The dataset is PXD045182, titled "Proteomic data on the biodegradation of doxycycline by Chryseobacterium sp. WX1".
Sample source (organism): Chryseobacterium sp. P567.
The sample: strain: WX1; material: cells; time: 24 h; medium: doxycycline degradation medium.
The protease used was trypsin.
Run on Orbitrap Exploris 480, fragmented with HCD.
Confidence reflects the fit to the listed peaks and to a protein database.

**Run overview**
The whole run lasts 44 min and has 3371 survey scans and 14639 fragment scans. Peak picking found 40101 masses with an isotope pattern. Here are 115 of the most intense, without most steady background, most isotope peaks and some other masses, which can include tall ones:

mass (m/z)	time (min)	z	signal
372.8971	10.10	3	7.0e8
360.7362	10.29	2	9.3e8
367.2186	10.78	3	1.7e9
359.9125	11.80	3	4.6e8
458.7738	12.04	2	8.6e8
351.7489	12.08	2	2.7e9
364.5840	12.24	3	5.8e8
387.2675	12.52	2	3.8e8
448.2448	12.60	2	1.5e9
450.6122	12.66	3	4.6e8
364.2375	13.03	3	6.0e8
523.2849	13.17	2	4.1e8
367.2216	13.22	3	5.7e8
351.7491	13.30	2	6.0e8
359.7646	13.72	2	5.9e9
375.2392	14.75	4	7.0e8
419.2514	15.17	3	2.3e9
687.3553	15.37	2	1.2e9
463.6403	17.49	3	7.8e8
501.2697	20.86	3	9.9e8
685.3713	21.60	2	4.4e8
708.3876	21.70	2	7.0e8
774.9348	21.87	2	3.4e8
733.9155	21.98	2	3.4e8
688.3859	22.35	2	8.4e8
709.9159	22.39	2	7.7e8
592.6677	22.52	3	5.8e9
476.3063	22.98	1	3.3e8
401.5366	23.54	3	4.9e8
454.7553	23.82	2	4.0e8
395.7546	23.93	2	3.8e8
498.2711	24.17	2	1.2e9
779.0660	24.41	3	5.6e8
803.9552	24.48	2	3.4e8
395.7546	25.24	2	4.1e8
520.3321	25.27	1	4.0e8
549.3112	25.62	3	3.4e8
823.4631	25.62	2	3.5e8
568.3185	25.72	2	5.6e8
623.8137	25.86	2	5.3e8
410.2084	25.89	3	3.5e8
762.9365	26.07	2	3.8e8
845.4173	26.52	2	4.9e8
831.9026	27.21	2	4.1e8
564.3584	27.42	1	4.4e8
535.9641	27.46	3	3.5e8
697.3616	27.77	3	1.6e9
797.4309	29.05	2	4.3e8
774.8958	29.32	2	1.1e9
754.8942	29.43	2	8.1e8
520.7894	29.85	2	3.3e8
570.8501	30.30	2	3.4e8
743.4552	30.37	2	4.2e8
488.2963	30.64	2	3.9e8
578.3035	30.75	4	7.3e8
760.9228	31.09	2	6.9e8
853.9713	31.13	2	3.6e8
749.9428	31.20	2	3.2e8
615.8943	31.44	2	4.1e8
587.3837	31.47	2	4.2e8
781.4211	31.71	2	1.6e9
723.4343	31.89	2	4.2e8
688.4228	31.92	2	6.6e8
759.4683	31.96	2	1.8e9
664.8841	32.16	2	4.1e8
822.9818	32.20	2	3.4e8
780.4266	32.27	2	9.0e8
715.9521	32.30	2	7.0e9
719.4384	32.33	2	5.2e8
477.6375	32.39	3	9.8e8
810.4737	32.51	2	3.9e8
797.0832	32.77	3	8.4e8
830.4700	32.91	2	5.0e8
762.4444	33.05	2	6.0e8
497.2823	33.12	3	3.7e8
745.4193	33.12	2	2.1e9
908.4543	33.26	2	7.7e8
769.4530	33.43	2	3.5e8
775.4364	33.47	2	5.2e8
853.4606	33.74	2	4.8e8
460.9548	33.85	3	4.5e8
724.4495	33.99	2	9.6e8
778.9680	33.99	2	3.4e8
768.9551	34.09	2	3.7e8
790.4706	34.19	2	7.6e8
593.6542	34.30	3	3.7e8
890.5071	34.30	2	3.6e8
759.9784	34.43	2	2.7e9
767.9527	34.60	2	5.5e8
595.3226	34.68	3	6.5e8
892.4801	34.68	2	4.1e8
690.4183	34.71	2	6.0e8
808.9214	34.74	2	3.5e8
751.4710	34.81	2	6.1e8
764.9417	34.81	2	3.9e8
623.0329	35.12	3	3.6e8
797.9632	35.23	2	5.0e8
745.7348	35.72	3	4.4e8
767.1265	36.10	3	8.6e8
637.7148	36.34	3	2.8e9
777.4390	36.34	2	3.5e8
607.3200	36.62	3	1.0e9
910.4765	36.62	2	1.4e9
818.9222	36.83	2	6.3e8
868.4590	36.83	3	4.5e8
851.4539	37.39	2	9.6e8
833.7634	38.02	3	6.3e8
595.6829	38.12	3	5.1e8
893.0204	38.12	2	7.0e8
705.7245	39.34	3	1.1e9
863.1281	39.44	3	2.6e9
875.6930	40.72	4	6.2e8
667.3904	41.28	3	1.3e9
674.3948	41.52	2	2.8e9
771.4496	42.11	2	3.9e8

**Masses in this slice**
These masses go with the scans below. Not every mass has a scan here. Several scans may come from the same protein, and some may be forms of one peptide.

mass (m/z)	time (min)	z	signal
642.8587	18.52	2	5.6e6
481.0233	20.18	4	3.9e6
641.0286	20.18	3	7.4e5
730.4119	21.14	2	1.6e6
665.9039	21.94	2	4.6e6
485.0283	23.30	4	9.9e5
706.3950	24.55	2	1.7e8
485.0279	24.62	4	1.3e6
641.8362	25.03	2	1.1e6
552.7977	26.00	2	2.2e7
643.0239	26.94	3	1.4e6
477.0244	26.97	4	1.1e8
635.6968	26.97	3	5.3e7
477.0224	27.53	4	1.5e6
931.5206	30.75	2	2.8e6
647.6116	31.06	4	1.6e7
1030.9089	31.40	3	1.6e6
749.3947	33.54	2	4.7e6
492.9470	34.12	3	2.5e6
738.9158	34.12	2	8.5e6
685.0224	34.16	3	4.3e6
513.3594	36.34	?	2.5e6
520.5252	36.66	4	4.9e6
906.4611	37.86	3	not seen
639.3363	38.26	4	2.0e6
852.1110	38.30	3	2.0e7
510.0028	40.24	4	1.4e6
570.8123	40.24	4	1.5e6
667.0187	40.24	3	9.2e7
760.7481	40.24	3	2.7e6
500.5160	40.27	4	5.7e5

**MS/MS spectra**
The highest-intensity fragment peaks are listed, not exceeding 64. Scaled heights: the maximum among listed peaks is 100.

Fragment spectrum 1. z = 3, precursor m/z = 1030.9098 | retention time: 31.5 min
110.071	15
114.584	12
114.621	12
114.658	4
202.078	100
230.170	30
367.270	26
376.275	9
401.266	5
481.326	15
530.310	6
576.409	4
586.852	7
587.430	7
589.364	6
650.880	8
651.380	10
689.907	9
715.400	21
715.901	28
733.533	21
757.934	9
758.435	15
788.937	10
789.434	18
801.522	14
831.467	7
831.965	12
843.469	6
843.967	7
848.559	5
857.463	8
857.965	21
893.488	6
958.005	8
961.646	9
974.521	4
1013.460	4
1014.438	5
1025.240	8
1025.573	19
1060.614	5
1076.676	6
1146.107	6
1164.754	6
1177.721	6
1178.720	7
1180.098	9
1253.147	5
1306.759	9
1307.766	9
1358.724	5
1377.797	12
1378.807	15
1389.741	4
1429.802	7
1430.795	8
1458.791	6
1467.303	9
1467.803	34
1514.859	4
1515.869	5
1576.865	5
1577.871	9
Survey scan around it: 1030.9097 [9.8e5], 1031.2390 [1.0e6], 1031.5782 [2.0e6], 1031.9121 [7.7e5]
Best candidate: (tmt)-K(tmt)VDEEIQEFHAETDLDK(tmt)K(tmt) (99%)
Fragment assignments:
ion	m/z
Imm-H	110.07
intact tag	230.17
y2²⁺	367.27
y1	376.28
b3²⁺	401.27
y4²⁺	481.33
b5²⁺	530.31
b6²⁺	586.85
b1	587.43
y6²⁺	589.36
b7²⁺	650.88
b7²⁺ isotope	651.38
b8²⁺	715.40
b8²⁺ isotope	715.90
y2	733.53
y9²⁺	757.93
y9²⁺ isotope	758.44
b9²⁺	788.94
b9²⁺ isotope	789.43
b3	801.52
y10²⁺	831.47
y10²⁺ isotope	831.97
y3	848.56
b10²⁺	857.46
y4	961.65
p-NH3³⁺	1025.24
p-NH3³⁺ isotope	1025.57
y5	1076.68
y6	1177.72
y6 isotope	1178.72
y7	1306.76
y7 isotope	1307.77
y8	1377.80
y8 isotope	1378.81
b8	1429.80
b8 isotope	1430.80
y9	1514.86
y9 isotope	1515.87
b9	1576.87
b9 isotope	1577.87

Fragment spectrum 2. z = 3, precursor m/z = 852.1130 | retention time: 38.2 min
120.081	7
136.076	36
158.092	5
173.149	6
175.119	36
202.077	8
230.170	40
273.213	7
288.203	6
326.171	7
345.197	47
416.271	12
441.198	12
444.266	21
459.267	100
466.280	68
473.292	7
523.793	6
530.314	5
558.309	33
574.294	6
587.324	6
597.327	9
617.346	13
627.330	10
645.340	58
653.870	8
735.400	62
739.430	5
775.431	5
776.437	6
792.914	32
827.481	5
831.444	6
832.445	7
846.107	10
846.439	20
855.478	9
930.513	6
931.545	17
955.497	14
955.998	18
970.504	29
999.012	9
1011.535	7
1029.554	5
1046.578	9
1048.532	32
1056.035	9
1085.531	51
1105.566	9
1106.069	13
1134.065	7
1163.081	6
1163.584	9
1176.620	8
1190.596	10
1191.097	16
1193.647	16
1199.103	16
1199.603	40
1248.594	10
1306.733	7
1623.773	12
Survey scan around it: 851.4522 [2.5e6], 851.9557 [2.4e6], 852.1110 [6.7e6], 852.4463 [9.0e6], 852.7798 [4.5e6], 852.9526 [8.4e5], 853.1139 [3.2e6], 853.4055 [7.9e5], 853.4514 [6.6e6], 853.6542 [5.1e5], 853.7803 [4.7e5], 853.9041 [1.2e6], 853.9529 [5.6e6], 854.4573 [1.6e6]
Best candidate: (tmt)-DVNSPIDDYLFDK(tmt)DGNLR (99%)
Fragment assignments:
ion	m/z
Imm-F	120.08
Imm-Y	136.08
y1-NH3	158.09
y1	175.12
intact tag	230.17
y2	288.20
internal PID	326.17
b1	345.20
a2	416.27
internal PIDD	441.20
b2	444.27
y4	459.27
y6²⁺	466.28
internal DK(tmt)	473.29
y7²⁺	523.79
a3	530.31
b3	558.31
y5	574.29
y8²⁺	597.33
a4	617.35
b4-H2O	627.33
b4	645.34
y9²⁺	653.87
y10²⁺	735.40
y11²⁺	792.91
a6	827.48
p-H2O³⁺	846.11
p-NH3³⁺	846.44
b6	855.48
y6	931.55
y14²⁺	955.50
y14²⁺ isotope	956.00
b7	970.50
y15²⁺	999.01
y7-NH3	1029.55
y7	1046.58
b14²⁺	1048.53
y16²⁺	1056.04
b8	1085.53
y17²⁺	1105.57
y17²⁺ isotope	1106.07
b16²⁺	1134.07
y8-NH3	1176.62
y8	1193.65
b9	1248.59
y9	1306.73
b12	1623.77

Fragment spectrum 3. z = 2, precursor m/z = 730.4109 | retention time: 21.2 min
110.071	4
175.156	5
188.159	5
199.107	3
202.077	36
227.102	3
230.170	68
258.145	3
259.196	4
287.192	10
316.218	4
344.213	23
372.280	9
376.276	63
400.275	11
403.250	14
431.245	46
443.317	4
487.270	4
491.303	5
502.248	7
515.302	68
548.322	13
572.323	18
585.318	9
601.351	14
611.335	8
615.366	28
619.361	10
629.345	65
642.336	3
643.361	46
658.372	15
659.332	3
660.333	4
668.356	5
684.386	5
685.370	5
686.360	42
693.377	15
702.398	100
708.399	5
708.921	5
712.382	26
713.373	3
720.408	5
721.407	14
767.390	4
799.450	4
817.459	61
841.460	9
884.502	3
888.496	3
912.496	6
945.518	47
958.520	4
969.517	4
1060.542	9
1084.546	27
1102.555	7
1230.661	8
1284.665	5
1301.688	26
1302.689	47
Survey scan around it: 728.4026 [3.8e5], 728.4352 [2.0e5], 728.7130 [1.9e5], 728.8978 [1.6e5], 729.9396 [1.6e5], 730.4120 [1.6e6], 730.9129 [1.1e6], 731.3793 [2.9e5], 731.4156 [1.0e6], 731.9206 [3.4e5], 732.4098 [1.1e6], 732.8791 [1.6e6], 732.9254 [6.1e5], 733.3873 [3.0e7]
Best candidate: (tmt)-GLDGAPTAGDK(tmt) (99%)
Fragment assignments:
ion	m/z
internal PT	199.11
intact tag	230.17
a1	259.20
b1	287.19
a2	372.28
y1	376.28
b2	400.28
y2	491.30
b3	515.30
y3	548.32
b4	572.32
y4-H2O	601.35
a5	615.37
y4	619.36
b5	643.36
y5-H2O	702.40
y5	720.41
p-H2O²⁺	721.41
y6-H2O	799.45
y6	817.46
b7	841.46
a8	884.50
y7	888.50
b8	912.50
y8	945.52
b9	969.52
y9	1060.54
b10	1084.55

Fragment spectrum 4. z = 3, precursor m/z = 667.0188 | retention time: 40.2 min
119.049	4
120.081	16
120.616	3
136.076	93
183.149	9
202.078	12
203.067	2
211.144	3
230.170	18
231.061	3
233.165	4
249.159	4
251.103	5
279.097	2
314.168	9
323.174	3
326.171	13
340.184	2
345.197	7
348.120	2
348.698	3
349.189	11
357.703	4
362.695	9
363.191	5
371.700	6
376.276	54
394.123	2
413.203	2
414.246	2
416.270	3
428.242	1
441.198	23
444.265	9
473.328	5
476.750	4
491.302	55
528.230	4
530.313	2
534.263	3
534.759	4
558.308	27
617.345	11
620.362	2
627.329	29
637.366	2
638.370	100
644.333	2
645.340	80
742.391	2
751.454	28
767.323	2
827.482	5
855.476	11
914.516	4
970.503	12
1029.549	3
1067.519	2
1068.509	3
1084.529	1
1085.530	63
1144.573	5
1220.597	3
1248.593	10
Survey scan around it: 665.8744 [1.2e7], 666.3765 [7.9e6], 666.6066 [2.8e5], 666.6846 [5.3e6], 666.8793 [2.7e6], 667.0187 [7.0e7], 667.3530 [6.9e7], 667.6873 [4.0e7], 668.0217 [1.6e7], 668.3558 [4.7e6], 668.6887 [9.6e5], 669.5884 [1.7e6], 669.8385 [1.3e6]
Compared with scan 2, the neutral mass is about 555.28 Da lighter. Recurring here: that scan's b1, b2, b3, b4, b6, b7, b8 and b9. Shifted by that mass: that scan's y7 to 491.30 (y2 here), y8 to 638.37 (y3 here), y9 to 751.45 (y4 here).
Best candidate: (tmt)-DVNSPIDDYLFDK(tmt) (99%)
Fragment assignments:
ion	m/z
Imm-F	120.08
Imm-Y	136.08
internal PI-CO	183.15
internal DD-CO	203.07
internal PI	211.14
intact tag	230.17
internal DD	231.06
internal DY-CO	251.10
internal DY	279.10
internal PID	326.17
b1	345.20
y1	376.28
internal DDY	394.12
internal SPID	413.20
a2	416.27
internal PIDD	441.20
b2	444.27
y2	491.30
a3	530.31
b3	558.31
a4	617.35
y3-H2O	620.36
b4-H2O	627.33
y3	638.37
b4	645.34
b5	742.39
y4	751.45
a6	827.48
b6	855.48
y5	914.52
b7	970.50
y6	1029.55
b8-H2O	1067.52
b8-NH3	1068.51
b8	1085.53
y7	1144.57
a9	1220.60
b9	1248.59

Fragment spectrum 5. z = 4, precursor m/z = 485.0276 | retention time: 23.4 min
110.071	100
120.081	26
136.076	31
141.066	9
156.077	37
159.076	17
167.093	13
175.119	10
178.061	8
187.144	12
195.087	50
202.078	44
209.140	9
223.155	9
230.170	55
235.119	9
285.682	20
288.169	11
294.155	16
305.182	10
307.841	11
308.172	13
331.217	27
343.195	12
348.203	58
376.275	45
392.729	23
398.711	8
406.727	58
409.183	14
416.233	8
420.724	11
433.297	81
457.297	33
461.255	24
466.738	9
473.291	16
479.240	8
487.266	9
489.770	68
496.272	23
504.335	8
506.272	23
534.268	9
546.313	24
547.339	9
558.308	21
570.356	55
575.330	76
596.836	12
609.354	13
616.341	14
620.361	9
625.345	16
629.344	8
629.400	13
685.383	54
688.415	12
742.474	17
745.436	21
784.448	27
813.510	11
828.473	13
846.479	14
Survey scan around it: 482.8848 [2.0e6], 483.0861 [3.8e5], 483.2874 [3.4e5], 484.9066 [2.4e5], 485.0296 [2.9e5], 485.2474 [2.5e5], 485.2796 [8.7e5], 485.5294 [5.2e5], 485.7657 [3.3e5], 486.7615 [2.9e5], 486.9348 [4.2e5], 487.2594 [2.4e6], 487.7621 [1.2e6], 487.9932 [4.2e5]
Best candidate: (tmt)-APIVTVM(ox)GHVDHGK(tmt) picked at isotope +2 (99%)
Fragment assignments:
ion	m/z
Imm-H	110.07
intact tag	230.17
y3²⁺	285.68
internal GHV	294.16
y6³⁺	307.84
y4²⁺	343.20
y1	376.28
y5²⁺	392.73
internal GHVD	409.18
y2	433.30
y6²⁺	461.26
y7²⁺	489.77
y3	570.36
y4	685.38
y5	784.45

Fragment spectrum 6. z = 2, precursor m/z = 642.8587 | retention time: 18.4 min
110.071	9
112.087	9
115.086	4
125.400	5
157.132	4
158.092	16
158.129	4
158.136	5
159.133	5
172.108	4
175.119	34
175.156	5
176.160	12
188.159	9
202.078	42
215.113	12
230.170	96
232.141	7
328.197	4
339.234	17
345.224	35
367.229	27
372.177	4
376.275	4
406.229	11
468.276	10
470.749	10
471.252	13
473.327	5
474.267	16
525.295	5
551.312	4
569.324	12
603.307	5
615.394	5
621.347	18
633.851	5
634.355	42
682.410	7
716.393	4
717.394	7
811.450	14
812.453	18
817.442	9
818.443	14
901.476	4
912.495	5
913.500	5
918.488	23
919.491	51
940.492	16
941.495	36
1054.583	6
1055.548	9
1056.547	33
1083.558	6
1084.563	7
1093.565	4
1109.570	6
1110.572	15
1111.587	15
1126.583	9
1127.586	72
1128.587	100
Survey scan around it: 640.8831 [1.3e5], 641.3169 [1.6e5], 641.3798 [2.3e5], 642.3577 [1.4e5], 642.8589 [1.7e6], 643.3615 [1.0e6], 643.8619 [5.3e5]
Best candidate: (tmt)-HTTLEELGR (99%)
Fragment assignments:
ion	m/z
Imm-H	110.07
Imm-R-NH3	112.09
y1-NH3	158.09
y1	175.12
y2-NH3	215.11
intact tag	230.17
y2	232.14
y3-NH3	328.20
a1	339.23
y3	345.22
b1	367.23
internal LEE	372.18
b5²⁺	406.23
b2	468.28
b6²⁺	470.75
y4	474.27
b3-H2O	551.31
b3	569.32
y5	603.31
p-H2O²⁺	633.85
b4	682.41
y6	716.39
b5	811.45
y7	817.44
a6	912.50
a6 isotope	913.50
y8	918.49
b6	940.49

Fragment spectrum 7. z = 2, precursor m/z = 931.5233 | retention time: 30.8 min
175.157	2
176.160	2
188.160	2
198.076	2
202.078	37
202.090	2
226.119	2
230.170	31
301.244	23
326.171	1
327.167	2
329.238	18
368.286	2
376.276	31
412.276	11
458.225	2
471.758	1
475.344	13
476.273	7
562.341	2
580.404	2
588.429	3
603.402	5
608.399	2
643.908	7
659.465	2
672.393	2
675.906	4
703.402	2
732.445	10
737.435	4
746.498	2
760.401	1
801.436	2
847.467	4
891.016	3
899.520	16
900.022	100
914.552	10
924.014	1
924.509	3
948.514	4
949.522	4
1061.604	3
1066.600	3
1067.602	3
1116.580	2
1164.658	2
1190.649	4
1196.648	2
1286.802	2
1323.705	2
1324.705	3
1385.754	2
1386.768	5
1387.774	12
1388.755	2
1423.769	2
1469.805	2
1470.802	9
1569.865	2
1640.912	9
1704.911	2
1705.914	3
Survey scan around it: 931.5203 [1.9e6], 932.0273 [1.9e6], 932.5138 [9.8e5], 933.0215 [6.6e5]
Best candidate: (tmt)-VM(ox)PVELTDEQVK(tmt) (99%)
Fragment assignments:
ion	m/z
intact tag	230.17
a1	301.24
internal PVE	326.17
b1	329.24
y1	376.28
b2-CH4SO	412.28
y2	475.34
b2	476.27
y3	603.40
b4-CH4SO	608.40
b4	672.39
y4	732.45
b5-CH4SO	737.44
b5	801.44
y5	847.47
p-CH4SO²⁺	899.52
y6	948.51
y6 isotope	949.52
y7	1061.60
b8-CH4SO	1066.60
b8-CH4SO isotope	1067.60
y8	1190.65
b10-CH4SO	1323.71
b10-CH4SO isotope	1324.71
y10	1386.77
y11-CH4SO	1469.81

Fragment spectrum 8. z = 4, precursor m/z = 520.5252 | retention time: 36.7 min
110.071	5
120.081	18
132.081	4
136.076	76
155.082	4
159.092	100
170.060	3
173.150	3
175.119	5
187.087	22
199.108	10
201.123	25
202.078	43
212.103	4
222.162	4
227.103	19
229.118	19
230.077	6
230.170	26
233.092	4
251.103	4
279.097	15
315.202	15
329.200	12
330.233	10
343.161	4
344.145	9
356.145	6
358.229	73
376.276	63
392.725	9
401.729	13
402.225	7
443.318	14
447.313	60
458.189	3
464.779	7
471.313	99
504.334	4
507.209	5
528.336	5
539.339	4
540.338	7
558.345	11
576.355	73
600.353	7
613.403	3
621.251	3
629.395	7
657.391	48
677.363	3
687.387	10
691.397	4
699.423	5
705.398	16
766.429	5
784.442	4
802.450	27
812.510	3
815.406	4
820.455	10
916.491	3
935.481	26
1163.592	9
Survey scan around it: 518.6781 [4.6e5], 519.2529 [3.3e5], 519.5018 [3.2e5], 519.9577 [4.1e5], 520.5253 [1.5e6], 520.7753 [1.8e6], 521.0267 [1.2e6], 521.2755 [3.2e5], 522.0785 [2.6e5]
Best candidate: (tmt)-QIWYDLDNPEEAK(tmt) (99%)
Fragment assignments:
ion	m/z
Imm-Y	136.08
Imm-W	159.09
internal PE-CO	199.11
internal DL-CO	201.12
internal NP	212.10
internal PE	227.10
internal DL	229.12
internal DN	230.08
intact tag	230.17
internal YD-CO	251.10
internal YD	279.10
a1	330.23
internal LDN	343.16
internal DLD	344.15
internal PEE	356.15
b1	358.23
y1	376.28
y5-H2O²⁺	392.73
y5²⁺	401.73
a2	443.32
y2	447.31
internal DLDN	458.19
b2	471.31
internal YDLD	507.21
y3-H2O	558.35
y3	576.36
a3	629.40
b3	657.39
y4-H2O	687.39
y4	705.40
y5-H2O	784.44
y5	802.45
b4	820.46
y6	916.49
b5	935.48
b7	1163.59

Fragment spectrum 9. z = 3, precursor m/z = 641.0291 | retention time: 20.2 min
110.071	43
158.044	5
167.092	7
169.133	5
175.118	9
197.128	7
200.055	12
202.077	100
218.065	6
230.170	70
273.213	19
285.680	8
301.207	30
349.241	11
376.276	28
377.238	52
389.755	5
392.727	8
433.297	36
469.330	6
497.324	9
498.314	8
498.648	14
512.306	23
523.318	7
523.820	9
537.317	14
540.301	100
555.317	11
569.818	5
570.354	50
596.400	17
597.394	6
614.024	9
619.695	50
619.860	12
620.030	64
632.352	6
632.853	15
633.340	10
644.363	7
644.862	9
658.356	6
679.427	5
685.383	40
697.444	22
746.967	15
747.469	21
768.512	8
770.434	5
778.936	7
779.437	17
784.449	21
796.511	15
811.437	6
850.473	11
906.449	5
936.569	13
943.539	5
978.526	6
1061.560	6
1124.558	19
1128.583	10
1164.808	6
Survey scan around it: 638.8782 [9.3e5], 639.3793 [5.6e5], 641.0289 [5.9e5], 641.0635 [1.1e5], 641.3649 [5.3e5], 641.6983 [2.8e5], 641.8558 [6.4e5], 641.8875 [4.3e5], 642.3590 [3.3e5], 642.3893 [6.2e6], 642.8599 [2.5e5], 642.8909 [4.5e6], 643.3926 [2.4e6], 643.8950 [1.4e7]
Best candidate: (tmt)-APVVTVM(ox)GHVDHGK(tmt) (99%)
Fragment assignments:
ion	m/z
Imm-H	110.07
intact tag	230.17
a1	273.21
y3²⁺	285.68
b1	301.21
y1	376.28
y5²⁺	392.73
y2	433.30
a3	469.33
b3	497.32
y3	570.35
b4	596.40
p-CH4SO³⁺	619.70
p-CH4SO³⁺ isotope	620.03
b5-H2O	679.43
y4	685.38
b5	697.44
a6	768.51
y5	784.45
b6	796.51
b8-CH4SO	936.57
b7	943.54
y7	978.53
y8-CH4SO	1061.56

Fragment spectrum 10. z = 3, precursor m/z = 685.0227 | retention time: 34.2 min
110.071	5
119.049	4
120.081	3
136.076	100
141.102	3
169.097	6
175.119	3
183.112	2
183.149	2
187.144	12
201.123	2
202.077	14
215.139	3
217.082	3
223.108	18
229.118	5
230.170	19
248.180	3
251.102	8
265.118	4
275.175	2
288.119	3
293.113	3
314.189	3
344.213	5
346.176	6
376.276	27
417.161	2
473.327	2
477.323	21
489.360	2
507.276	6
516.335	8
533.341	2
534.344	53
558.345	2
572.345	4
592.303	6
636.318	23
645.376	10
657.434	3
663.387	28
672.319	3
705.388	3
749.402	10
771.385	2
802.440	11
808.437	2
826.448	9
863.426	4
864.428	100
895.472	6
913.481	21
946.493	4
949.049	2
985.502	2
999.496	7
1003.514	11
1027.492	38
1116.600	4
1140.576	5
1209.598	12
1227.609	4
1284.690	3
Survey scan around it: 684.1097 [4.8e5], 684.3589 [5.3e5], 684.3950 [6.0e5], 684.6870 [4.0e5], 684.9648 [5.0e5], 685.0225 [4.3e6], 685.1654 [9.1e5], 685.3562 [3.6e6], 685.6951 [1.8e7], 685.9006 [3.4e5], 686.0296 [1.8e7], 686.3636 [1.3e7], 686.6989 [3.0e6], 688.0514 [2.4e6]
Best candidate: (tmt)-NYELDYISYEGTK(tmt) (99%)
Fragment assignments:
ion	m/z
Imm-Y	136.08
internal IS-H2O	183.11
internal IS	201.12
internal SY-CO	223.11
internal LD	229.12
intact tag	230.17
internal SY	251.10
internal YE-CO	265.12
internal EGT	288.12
internal YE	293.11
b1	344.21
y1	376.28
y2	477.32
b2	507.28
y3-H2O	516.34
y3	534.34
b3	636.32
y4-H2O	645.38
y4	663.39
b4	749.40
y5-H2O	808.44
y5	826.45
b5	864.43
y6-H2O	895.47
y6	913.48
a6	999.50
b6	1027.49
b7	1140.58
b8-H2O	1209.60
b8	1227.61

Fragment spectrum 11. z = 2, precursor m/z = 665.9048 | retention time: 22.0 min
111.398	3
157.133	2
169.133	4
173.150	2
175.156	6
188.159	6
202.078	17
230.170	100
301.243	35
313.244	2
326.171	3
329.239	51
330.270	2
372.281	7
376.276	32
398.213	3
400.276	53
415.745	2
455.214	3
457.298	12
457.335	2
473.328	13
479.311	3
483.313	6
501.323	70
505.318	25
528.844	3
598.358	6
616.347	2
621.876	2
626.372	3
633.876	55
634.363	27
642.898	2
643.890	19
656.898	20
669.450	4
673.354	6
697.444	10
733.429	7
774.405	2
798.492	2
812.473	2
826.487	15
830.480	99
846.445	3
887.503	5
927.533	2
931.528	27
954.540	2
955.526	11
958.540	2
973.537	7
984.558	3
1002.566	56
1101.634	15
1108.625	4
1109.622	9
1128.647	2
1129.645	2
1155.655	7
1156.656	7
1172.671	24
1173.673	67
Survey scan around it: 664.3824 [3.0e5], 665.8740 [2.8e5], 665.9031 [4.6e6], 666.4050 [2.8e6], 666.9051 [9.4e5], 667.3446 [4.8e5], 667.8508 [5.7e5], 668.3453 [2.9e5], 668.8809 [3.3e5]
Best candidate: (tmt)-VATPVEEK(tmt) (99%)
Fragment assignments:
ion	m/z
intact tag	230.17
a1	301.24
internal PVE	326.17
b1	329.24
a2	372.28
y1	376.28
b2	400.28
y5²⁺	415.75
internal PVEE	455.21
a3	473.33
b3-H2O	483.31
b3	501.32
y2	505.32
y3-H2O	616.35
y3	634.36
p-H2O²⁺	656.90
a5	669.45
b5	697.44
y4	733.43
a6	798.49
y5-H2O	812.47
b6	826.49
y5	830.48
a7	927.53
y6	931.53
b7	955.53
y7-H2O	984.56
y7	1002.57

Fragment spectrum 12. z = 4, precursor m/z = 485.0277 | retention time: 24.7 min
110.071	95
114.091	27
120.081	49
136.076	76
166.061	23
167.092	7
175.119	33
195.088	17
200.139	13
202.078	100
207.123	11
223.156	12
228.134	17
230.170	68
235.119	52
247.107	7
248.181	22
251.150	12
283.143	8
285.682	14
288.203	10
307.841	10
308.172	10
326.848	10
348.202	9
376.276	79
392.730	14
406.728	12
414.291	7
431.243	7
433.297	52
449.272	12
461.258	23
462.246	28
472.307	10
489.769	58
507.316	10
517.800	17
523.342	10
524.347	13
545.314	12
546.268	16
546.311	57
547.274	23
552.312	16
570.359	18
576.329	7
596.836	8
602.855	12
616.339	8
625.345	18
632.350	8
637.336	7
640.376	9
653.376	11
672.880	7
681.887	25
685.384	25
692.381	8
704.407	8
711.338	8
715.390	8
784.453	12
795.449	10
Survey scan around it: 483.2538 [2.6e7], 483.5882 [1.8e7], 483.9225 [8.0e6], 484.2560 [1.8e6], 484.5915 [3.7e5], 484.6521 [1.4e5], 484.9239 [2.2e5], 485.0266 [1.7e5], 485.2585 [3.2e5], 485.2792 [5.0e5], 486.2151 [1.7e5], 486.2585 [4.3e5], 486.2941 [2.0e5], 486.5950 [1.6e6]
Best candidate: (tmt)-APIVTVM(ox)GHVDHGK(tmt) picked at isotope +2 (98%)
Fragment assignments:
ion	m/z
Imm-H	110.07
intact tag	230.17
y3²⁺	285.68
y6³⁺	307.84
y7³⁺	326.85
y1	376.28
y5²⁺	392.73
y2	433.30
y6²⁺	461.26
y7²⁺	489.77
y3	570.36
b9²⁺	576.33
y4	685.38
y5	784.45

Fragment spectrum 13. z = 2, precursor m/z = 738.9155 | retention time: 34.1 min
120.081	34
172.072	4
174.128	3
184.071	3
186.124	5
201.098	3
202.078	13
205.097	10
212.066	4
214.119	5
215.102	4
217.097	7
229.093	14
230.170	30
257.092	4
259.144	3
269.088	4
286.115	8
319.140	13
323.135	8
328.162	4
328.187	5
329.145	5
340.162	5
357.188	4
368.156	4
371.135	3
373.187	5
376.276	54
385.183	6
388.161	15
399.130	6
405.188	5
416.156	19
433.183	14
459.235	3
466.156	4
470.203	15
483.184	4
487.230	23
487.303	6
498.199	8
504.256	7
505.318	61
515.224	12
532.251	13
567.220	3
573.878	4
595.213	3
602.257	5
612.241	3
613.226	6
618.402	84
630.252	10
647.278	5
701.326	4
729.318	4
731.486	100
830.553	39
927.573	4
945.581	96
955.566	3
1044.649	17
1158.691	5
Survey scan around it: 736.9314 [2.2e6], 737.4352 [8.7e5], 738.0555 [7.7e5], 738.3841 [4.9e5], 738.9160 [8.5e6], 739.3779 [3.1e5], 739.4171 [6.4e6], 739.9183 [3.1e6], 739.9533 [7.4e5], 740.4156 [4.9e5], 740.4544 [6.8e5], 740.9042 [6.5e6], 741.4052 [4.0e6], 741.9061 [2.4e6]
Best candidate: FGNNVDVLLEK(tmt) (99%)
Fragment assignments:
ion	m/z
Imm-F	120.08
internal GN	172.07
internal NV-CO	186.12
internal NN-CO	201.10
b2	205.10
internal NV	214.12
internal VD	215.10
internal NN	229.09
intact tag	230.17
internal GNN	286.12
b3	319.14
internal NNV	328.16
internal DVL	328.19
internal NVD	329.15
y1	376.28
internal GNNV	385.18
a4	405.19
b4-NH3	416.16
b4	433.18
y2-H2O	487.30
a5	504.26
y2	505.32
b5-NH3	515.22
b5	532.25
y3	618.40
b6-NH3	630.25
b6	647.28
b7-NH3	729.32
y4	731.49
y5	830.55
y6-H2O	927.57
y6	945.58
y7	1044.65
y8	1158.69

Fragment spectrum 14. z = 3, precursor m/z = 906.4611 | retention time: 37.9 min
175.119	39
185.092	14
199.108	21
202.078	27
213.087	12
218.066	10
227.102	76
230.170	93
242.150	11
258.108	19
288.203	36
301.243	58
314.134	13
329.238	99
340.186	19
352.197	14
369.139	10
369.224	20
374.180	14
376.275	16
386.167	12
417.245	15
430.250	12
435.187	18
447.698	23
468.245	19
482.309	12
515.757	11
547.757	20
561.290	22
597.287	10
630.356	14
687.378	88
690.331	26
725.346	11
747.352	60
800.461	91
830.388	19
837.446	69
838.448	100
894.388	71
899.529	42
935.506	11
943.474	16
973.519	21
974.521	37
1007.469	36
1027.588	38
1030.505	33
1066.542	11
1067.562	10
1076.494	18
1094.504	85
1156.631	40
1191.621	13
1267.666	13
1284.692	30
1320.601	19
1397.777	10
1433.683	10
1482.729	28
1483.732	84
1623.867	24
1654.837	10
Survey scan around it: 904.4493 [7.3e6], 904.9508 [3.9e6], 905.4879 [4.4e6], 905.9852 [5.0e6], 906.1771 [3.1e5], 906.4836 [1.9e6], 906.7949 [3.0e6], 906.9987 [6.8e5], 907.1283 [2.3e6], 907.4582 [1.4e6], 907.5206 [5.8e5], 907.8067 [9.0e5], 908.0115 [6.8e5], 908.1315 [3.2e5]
Best candidate: (tmt)-EAMEGM(ox)LSPEIQEQVIGNVEIR (99%)
Fragment assignments:
ion	m/z
y1	175.12
internal SP	185.09
internal PE-CO	199.11
internal PE	227.10
intact tag	230.17
internal IQ	242.15
internal QE	258.11
y2	288.20
internal SPE	314.13
internal PEI	340.19
internal QEQ	386.17
y3	417.25
b2	430.25
internal PEIQ	468.25
b3	561.29
internal PEIQE	597.29
y5	630.36
y6	687.38
b4	690.33
internal PEIQEQ	725.35
b5	747.35
y7	800.46
b6-CH4SO	830.39
b6	894.39
y8	899.53
b7-CH4SO	943.47
b7	1007.47
y9	1027.59
b8-CH4SO	1030.51
b8-H2O	1076.49
b8	1094.50
y10	1156.63
y11-NH3	1267.67
y11	1284.69
b10	1320.60
y12	1397.78
b11	1433.68
y14	1623.87
Looks chimeric with: (tmt)-VPFGDIDPEEIPPR (2+), giving y3 369.22, y4 482.31, y7 837.45, b7 973.52

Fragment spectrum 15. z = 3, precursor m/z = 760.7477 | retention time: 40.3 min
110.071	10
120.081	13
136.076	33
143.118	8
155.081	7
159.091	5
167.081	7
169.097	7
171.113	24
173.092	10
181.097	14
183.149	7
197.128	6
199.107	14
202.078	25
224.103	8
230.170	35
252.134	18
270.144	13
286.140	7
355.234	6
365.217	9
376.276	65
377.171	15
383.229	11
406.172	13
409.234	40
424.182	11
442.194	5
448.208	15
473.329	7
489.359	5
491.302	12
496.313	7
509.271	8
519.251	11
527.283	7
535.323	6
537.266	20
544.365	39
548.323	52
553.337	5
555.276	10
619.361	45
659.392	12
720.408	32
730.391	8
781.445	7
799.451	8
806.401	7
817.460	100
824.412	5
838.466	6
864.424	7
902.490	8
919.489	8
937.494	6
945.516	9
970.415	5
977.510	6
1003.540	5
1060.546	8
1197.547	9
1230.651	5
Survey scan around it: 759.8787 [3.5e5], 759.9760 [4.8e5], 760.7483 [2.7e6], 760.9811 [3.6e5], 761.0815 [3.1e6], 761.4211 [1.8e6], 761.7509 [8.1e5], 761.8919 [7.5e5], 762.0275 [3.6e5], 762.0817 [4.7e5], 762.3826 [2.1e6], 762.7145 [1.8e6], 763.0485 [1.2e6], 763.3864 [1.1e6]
Against scan 3, the neutral mass is about 820.41 Da heavier. The peaks in common include that scan's y1, y2, y3, y4, y5, y6, y8 and y9.
Best candidate: EAGPSIPATILGLDGAPTAGDK(tmt) (99%)
Fragment assignments:
ion	m/z
internal LG-CO	143.12
internal GP	155.08
internal PA	169.10
internal LG	171.11
a2	173.09
internal PT-H2O	181.10
internal PT	199.11
intact tag	230.17
internal PAT-H2O	252.13
internal PAT	270.14
internal GLD	286.14
y1	376.28
internal IPAT	383.23
y6²⁺	409.23
b5-H2O	424.18
b5	442.19
y2	491.30
internal PATIL	496.31
a6	527.28
b6-H2O	537.27
y3	548.32
internal PATILG	553.34
b6	555.28
y4	619.36
y5	720.41
y6-H2O	799.45
b9-H2O	806.40
y6	817.46
b9	824.41
b10-H2O	919.49
b10	937.49
y8	945.52
y9	1060.55
y11	1230.65

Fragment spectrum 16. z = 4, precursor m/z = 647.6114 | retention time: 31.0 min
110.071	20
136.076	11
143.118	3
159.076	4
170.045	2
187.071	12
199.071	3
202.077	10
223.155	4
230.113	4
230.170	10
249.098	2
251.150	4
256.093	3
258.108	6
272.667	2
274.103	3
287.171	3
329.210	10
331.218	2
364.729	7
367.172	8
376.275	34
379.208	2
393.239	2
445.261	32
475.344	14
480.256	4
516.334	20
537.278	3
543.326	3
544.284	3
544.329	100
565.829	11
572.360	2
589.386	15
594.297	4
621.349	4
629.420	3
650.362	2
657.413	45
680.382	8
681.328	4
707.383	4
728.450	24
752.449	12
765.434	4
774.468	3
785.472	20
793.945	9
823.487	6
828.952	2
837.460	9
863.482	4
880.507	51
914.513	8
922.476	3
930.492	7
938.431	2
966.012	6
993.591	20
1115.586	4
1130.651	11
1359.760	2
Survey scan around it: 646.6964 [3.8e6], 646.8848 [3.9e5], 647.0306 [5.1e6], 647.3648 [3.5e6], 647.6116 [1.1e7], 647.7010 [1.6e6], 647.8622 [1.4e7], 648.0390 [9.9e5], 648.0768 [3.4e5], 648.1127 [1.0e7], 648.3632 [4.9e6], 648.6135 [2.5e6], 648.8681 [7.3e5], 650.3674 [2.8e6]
Best candidate: (tmt)-TNVIAGESGGITQHIGAYNVK(tmt) (99%)
Fragment assignments:
ion	m/z
Imm-H	110.07
Imm-Y	136.08
internal GE-CO	159.08
internal GE	187.07
internal HI-CO	223.16
internal TQ	230.11
intact tag	230.17
internal HI	251.15
internal GES-H2O	256.09
internal AGE	258.11
internal GES	274.10
b1	331.22
internal TQH	367.17
y1	376.28
internal QHI	379.21
b2	445.26
y2	475.34
internal ITQH	480.26
a3	516.33
b3	544.33
y8²⁺	565.83
y3-NH3	572.36
y3	589.39
y9-NH3²⁺	621.35
a4	629.42
b4	657.41
y10²⁺	680.38
b5	728.45
y4	752.45
y12²⁺	765.43
b6	785.47
y13²⁺	793.95
y5	823.49
y14-NH3²⁺	828.95
y14²⁺	837.46
y6-NH3	863.48
y6	880.51
b7	914.51
y16²⁺	930.49
y17²⁺	966.01
y7	993.59
b10	1115.59
y8	1130.65
y10	1359.76

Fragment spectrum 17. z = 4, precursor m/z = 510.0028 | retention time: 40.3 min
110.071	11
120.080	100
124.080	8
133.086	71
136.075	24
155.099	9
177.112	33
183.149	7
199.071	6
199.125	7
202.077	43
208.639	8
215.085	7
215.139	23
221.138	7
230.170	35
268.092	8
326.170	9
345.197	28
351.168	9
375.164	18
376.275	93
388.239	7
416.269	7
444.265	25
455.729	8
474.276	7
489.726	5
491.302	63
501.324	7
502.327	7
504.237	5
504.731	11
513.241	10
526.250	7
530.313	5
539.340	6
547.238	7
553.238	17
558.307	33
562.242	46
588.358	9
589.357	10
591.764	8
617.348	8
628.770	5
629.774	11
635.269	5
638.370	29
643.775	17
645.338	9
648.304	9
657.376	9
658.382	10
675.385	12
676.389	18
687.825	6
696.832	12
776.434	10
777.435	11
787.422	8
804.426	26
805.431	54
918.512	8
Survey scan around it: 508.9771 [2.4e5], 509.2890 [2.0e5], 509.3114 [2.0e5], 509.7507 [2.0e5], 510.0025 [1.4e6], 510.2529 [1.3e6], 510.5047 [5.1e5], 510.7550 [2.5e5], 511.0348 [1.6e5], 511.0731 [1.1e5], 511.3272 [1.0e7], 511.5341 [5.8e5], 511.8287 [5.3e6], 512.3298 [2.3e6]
Relative to scan 4, the neutral mass is about 37.95 Da heavier. Shared peaks include that scan's b1, b2, b3, b4, y1, y2 and y3.
Best candidate: (tmt)-DVNSPIDDYLFDK(tmt) plus a calcium ion in place of two protons (+37.947 Da), site not determined (90%)
Fragment assignments:
ion	m/z
Imm-F	120.08
Imm-Y	136.08
intact tag	230.17
b1	345.20
y1	376.28
a2	416.27
b2	444.27
y2-NH3	474.28
y2	491.30
a3	530.31
b3	558.31
y7²⁺	591.76
a4	617.35
y3	638.37
b4	645.34
y8²⁺	648.30
y9-H2O²⁺	687.83
y9²⁺	696.83

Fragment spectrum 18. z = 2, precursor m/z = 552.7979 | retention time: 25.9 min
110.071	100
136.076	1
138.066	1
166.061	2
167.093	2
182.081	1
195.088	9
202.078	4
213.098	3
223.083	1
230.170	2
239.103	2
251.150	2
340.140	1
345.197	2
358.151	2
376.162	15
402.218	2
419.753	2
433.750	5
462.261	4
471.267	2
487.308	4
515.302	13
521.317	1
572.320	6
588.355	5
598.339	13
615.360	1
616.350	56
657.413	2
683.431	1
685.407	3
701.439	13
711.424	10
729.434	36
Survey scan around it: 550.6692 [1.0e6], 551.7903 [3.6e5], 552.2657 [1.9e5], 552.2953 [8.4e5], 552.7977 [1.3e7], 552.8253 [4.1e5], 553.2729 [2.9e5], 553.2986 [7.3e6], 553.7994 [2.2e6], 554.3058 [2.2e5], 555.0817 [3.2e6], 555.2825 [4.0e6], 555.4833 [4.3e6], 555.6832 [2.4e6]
Best candidate: (tmt)-DGLTIHGY (99%)
Fragment assignments:
ion	m/z
Imm-H	110.07
Imm-Y	136.08
internal HG-CO	167.09
y1	182.08
internal HG	195.09
intact tag	230.17
y2	239.10
internal IH	251.15
b1	345.20
y3-H2O	358.15
y3	376.16
b2	402.22
b6²⁺	433.75
b7²⁺	462.26
a3	487.31
b3	515.30
a4	588.36
b4-H2O	598.34
b4	616.35
a5	701.44
b5-H2O	711.42
b5	729.43

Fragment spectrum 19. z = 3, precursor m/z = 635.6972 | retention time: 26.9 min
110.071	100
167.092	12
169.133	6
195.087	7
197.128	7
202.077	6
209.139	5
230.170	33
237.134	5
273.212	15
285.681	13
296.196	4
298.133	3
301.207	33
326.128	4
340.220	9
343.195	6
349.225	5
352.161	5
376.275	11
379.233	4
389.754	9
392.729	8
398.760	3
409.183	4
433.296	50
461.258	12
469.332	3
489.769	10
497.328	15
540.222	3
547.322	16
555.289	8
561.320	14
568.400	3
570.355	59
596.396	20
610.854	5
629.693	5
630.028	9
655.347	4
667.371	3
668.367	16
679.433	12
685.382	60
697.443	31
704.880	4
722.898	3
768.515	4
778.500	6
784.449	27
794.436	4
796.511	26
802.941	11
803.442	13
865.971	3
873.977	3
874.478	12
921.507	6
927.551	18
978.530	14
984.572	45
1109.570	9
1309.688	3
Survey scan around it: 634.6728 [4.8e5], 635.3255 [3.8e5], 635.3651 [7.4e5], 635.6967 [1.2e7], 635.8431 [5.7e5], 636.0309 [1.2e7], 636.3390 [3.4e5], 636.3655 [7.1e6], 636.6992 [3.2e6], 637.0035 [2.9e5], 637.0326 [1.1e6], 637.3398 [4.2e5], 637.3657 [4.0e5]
Compared with scan 9, the neutral mass is about 16.00 Da lighter. The peaks in common include that scan's y1, y2, y3, y3²⁺, y4, y5, y5²⁺ and y7. Shifted by that mass: scan 9's b7 to 927.55.
Best candidate: (tmt)-APVVTVMGHVDHGK(tmt) (99%)
Fragment assignments:
ion	m/z
Imm-H	110.07
internal GH-CO	167.09
internal PV-CO	169.13
internal GH	195.09
internal PV	197.13
internal HV-CO	209.14
intact tag	230.17
internal HV	237.13
a1	273.21
y3²⁺	285.68
internal PVV	296.20
b1	301.21
internal MGH	326.13
y4²⁺	343.20
internal HVD	352.16
y1	376.28
y5²⁺	392.73
internal GHVD	409.18
y2	433.30
y6²⁺	461.26
a3	469.33
y7²⁺	489.77
b3	497.33
y8²⁺	555.29
b9²⁺	561.32
a4	568.40
y3	570.36
b4	596.40
b10²⁺	610.85
p-H2O³⁺	629.69
p-H2O³⁺ isotope	630.03
y10²⁺	655.35
y4-H2O	667.37
b11²⁺	668.37
b5-H2O	679.43
y4	685.38
b5	697.44
y11²⁺	704.88
a6	768.52
b6-H2O	778.50
y5	784.45
b6	796.51
y13²⁺	802.94
y13²⁺ isotope	803.44
y6	921.51
b7	927.55
y7	978.53
b8	984.57
y8	1109.57
y10	1309.69

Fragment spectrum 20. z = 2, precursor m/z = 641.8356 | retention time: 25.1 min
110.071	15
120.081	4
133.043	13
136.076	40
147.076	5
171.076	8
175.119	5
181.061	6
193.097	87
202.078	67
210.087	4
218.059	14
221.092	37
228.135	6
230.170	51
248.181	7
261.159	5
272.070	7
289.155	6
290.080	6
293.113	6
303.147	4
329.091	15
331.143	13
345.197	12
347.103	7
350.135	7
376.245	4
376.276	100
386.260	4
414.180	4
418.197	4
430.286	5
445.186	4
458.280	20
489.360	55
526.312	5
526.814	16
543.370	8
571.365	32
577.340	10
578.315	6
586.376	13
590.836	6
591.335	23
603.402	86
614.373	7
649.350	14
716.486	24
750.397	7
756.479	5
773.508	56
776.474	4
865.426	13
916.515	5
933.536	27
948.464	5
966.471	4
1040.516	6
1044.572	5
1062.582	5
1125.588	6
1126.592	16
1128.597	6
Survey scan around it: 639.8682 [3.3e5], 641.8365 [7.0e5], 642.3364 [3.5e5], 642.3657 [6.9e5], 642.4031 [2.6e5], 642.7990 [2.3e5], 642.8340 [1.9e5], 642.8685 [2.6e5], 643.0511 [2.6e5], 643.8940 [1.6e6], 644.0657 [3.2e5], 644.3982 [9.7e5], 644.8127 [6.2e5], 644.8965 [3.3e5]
Best candidate: GYEC(cam)GLNLK(tmt) (99%)
Fragment assignments:
ion	m/z
Imm-C(cam)	133.04
Imm-Y	136.08
a2	193.10
internal C(cam)G	218.06
b2	221.09
internal LN	228.14
intact tag	230.17
internal EC(cam)-H2O	272.07
internal EC(cam)	290.08
internal YE	293.11
internal EC(cam)G-H2O	329.09
internal C(cam)GL	331.14
internal EC(cam)G	347.10
b3	350.14
y1	376.28
internal C(cam)GLN	445.19
y2	489.36
y3-NH3	586.38
y3	603.40
y4	716.49
y5-NH3	756.48
y5	773.51
y6-NH3	916.52
y6	933.54
y7-H2O	1044.57
y7	1062.58

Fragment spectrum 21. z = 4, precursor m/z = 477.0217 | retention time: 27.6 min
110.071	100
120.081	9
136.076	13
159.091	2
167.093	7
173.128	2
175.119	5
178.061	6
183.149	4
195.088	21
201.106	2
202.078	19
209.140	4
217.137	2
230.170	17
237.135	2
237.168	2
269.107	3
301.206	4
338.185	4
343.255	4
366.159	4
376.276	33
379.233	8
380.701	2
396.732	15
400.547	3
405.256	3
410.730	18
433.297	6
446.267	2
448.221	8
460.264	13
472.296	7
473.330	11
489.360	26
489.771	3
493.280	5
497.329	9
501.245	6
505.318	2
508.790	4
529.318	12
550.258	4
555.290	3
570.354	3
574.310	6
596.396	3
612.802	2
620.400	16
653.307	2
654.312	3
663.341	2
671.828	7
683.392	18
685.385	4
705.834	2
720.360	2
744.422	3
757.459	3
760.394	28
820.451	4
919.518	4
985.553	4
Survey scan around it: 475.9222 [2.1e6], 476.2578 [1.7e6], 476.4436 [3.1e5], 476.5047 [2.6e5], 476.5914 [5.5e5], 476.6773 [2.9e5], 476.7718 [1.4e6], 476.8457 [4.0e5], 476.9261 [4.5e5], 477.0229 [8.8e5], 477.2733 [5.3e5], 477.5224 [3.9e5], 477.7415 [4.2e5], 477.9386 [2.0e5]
The same neutral mass as scan 19, at another charge. The peaks in common include scan 19's b3, b4, y1, y2, y3, y4, y7²⁺ and y8²⁺.
Best candidate: (tmt)-APVVTVMGHVDHGK(tmt) (90%)
Fragment assignments:
ion	m/z
Imm-H	110.07
intact tag	230.17
b1	301.21
y1	376.28
y2	433.30
y7²⁺	489.77
b3	497.33
y8²⁺	555.29
y3	570.35
b4	596.40
y4	685.39

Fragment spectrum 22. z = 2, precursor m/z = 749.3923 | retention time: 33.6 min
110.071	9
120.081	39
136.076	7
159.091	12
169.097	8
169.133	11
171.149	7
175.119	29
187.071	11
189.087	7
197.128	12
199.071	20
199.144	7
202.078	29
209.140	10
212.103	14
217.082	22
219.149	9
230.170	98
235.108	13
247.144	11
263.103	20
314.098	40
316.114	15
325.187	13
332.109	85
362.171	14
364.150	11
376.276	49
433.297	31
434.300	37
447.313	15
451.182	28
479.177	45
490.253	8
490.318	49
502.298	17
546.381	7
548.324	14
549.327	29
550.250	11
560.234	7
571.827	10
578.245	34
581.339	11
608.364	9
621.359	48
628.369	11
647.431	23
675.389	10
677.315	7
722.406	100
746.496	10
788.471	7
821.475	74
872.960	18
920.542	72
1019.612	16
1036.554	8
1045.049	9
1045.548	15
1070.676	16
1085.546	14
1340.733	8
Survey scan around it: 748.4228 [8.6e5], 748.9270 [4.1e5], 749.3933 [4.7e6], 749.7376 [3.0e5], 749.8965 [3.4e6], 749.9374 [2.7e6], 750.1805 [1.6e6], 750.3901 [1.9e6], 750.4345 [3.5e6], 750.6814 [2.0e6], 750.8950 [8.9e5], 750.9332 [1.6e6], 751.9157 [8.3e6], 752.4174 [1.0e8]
Best candidate: DTDFVVVTMNK(tmt) (99%)
Fragment assignments:
ion	m/z
Imm-F	120.08
internal VV-CO	171.15
a2	189.09
b2-H2O	199.07
internal VV	199.14
b2	217.08
internal FV-CO	219.15
intact tag	230.17
internal DF-CO	235.11
internal FV	247.14
internal DF	263.10
b3-H2O	314.10
b3	332.11
internal DFV	362.17
internal TDF	364.15
y1	376.28
a4	451.18
b4	479.18
y2	490.32
a5	550.25
b5-H2O	560.23
b5	578.25
y3	621.36
b6	677.32
y4	722.41
y5	821.48
y6	920.54
y7	1019.61

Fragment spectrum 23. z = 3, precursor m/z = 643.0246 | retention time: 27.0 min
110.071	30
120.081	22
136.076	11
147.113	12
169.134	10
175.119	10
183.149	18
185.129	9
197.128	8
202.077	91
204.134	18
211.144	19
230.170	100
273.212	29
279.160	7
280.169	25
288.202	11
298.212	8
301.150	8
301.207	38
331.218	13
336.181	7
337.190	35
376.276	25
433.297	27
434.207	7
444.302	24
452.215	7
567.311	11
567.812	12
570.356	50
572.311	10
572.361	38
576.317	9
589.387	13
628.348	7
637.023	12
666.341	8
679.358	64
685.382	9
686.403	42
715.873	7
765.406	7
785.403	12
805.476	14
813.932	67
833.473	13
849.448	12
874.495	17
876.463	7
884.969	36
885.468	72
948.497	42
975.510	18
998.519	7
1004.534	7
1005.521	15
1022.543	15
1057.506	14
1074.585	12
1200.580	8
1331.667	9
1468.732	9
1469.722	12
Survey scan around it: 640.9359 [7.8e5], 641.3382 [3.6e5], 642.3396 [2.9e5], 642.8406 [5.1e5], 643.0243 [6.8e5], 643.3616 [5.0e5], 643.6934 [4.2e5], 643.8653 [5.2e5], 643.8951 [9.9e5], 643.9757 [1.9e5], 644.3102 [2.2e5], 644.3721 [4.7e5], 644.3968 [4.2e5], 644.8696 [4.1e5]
Best candidate: unidentified

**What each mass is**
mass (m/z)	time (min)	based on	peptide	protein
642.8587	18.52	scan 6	(tmt)-HTTLEELGR	infB
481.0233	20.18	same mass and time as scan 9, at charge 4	(tmt)-APVVTVM(ox)GHVDHGK(tmt)	infB
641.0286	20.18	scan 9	(tmt)-APVVTVM(ox)GHVDHGK(tmt)	infB
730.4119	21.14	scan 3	(tmt)-GLDGAPTAGDK(tmt)	infB
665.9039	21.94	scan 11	(tmt)-VATPVEEK(tmt)	infB
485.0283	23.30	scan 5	(tmt)-APIVTVM(ox)GHVDHGK(tmt) picked at isotope +2	a variant or close relative of infB
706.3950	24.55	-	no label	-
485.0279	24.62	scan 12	(tmt)-APIVTVM(ox)GHVDHGK(tmt) picked at isotope +2	a variant or close relative of infB
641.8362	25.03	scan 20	GYEC(cam)GLNLK(tmt)	infB
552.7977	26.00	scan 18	(tmt)-DGLTIHGY	S9 family peptidase (A0A411DM74)
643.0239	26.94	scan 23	no label	-
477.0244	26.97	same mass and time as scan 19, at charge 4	(tmt)-APVVTVMGHVDHGK(tmt)	infB
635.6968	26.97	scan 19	(tmt)-APVVTVMGHVDHGK(tmt)	infB
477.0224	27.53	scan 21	(tmt)-APVVTVMGHVDHGK(tmt)	infB
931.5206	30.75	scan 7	(tmt)-VM(ox)PVELTDEQVK(tmt)	infB
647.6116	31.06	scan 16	(tmt)-TNVIAGESGGITQHIGAYNVK(tmt)	infB
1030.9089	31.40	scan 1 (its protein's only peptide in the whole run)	(tmt)-K(tmt)VDEEIQEFHAETDLDK(tmt)K(tmt)	Nucleoside triphosphate pyrophosphohydrolase (A0A411DPK4) (rests on one peptide)
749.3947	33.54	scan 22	DTDFVVVTMNK(tmt)	S9 family peptidase (A0A411DM74)
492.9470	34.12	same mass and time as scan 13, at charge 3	FGNNVDVLLEK(tmt)	infB
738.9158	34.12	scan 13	FGNNVDVLLEK(tmt)	infB
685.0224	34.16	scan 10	(tmt)-NYELDYISYEGTK(tmt)	S9 family peptidase (A0A411DM74)
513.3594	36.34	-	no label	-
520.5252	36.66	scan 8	(tmt)-QIWYDLDNPEEAK(tmt)	S9 family peptidase (A0A411DM74)
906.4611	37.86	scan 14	(tmt)-EAMEGM(ox)LSPEIQEQVIGNVEIR	infB
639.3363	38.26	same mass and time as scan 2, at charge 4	(tmt)-DVNSPIDDYLFDK(tmt)DGNLR	S9 family peptidase (A0A411DM74)
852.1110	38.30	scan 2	(tmt)-DVNSPIDDYLFDK(tmt)DGNLR	S9 family peptidase (A0A411DM74)
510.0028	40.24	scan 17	(tmt)-DVNSPIDDYLFDK(tmt) plus a calcium ion in place of two protons (+37.947 Da), site not determined	S9 family peptidase (A0A411DM74)
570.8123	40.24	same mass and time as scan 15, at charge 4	EAGPSIPATILGLDGAPTAGDK(tmt)	infB
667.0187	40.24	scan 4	(tmt)-DVNSPIDDYLFDK(tmt)	S9 family peptidase (A0A411DM74)
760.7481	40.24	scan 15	EAGPSIPATILGLDGAPTAGDK(tmt)	infB
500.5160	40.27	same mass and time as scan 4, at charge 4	(tmt)-DVNSPIDDYLFDK(tmt)	S9 family peptidase (A0A411DM74)

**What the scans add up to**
- Scans 2, 4, 8, 10, 17, 18 and 22: 6 peptides of S9 family peptidase (EU348_09810, A0A411DM74, Chryseobacterium indologenes). These scans cover residues 166-176, 202-219, 315-327, 415-422 and 572-584 of its 667 residues.
- Scans 3, 5, 6, 7, 9, 11, 12, 13, 14, 15, 16, 19, 20 and 21: 11 peptides of Translation initiation factor IF-2 (infB, A0A411DR33, Chryseobacterium indologenes) or of its close relatives.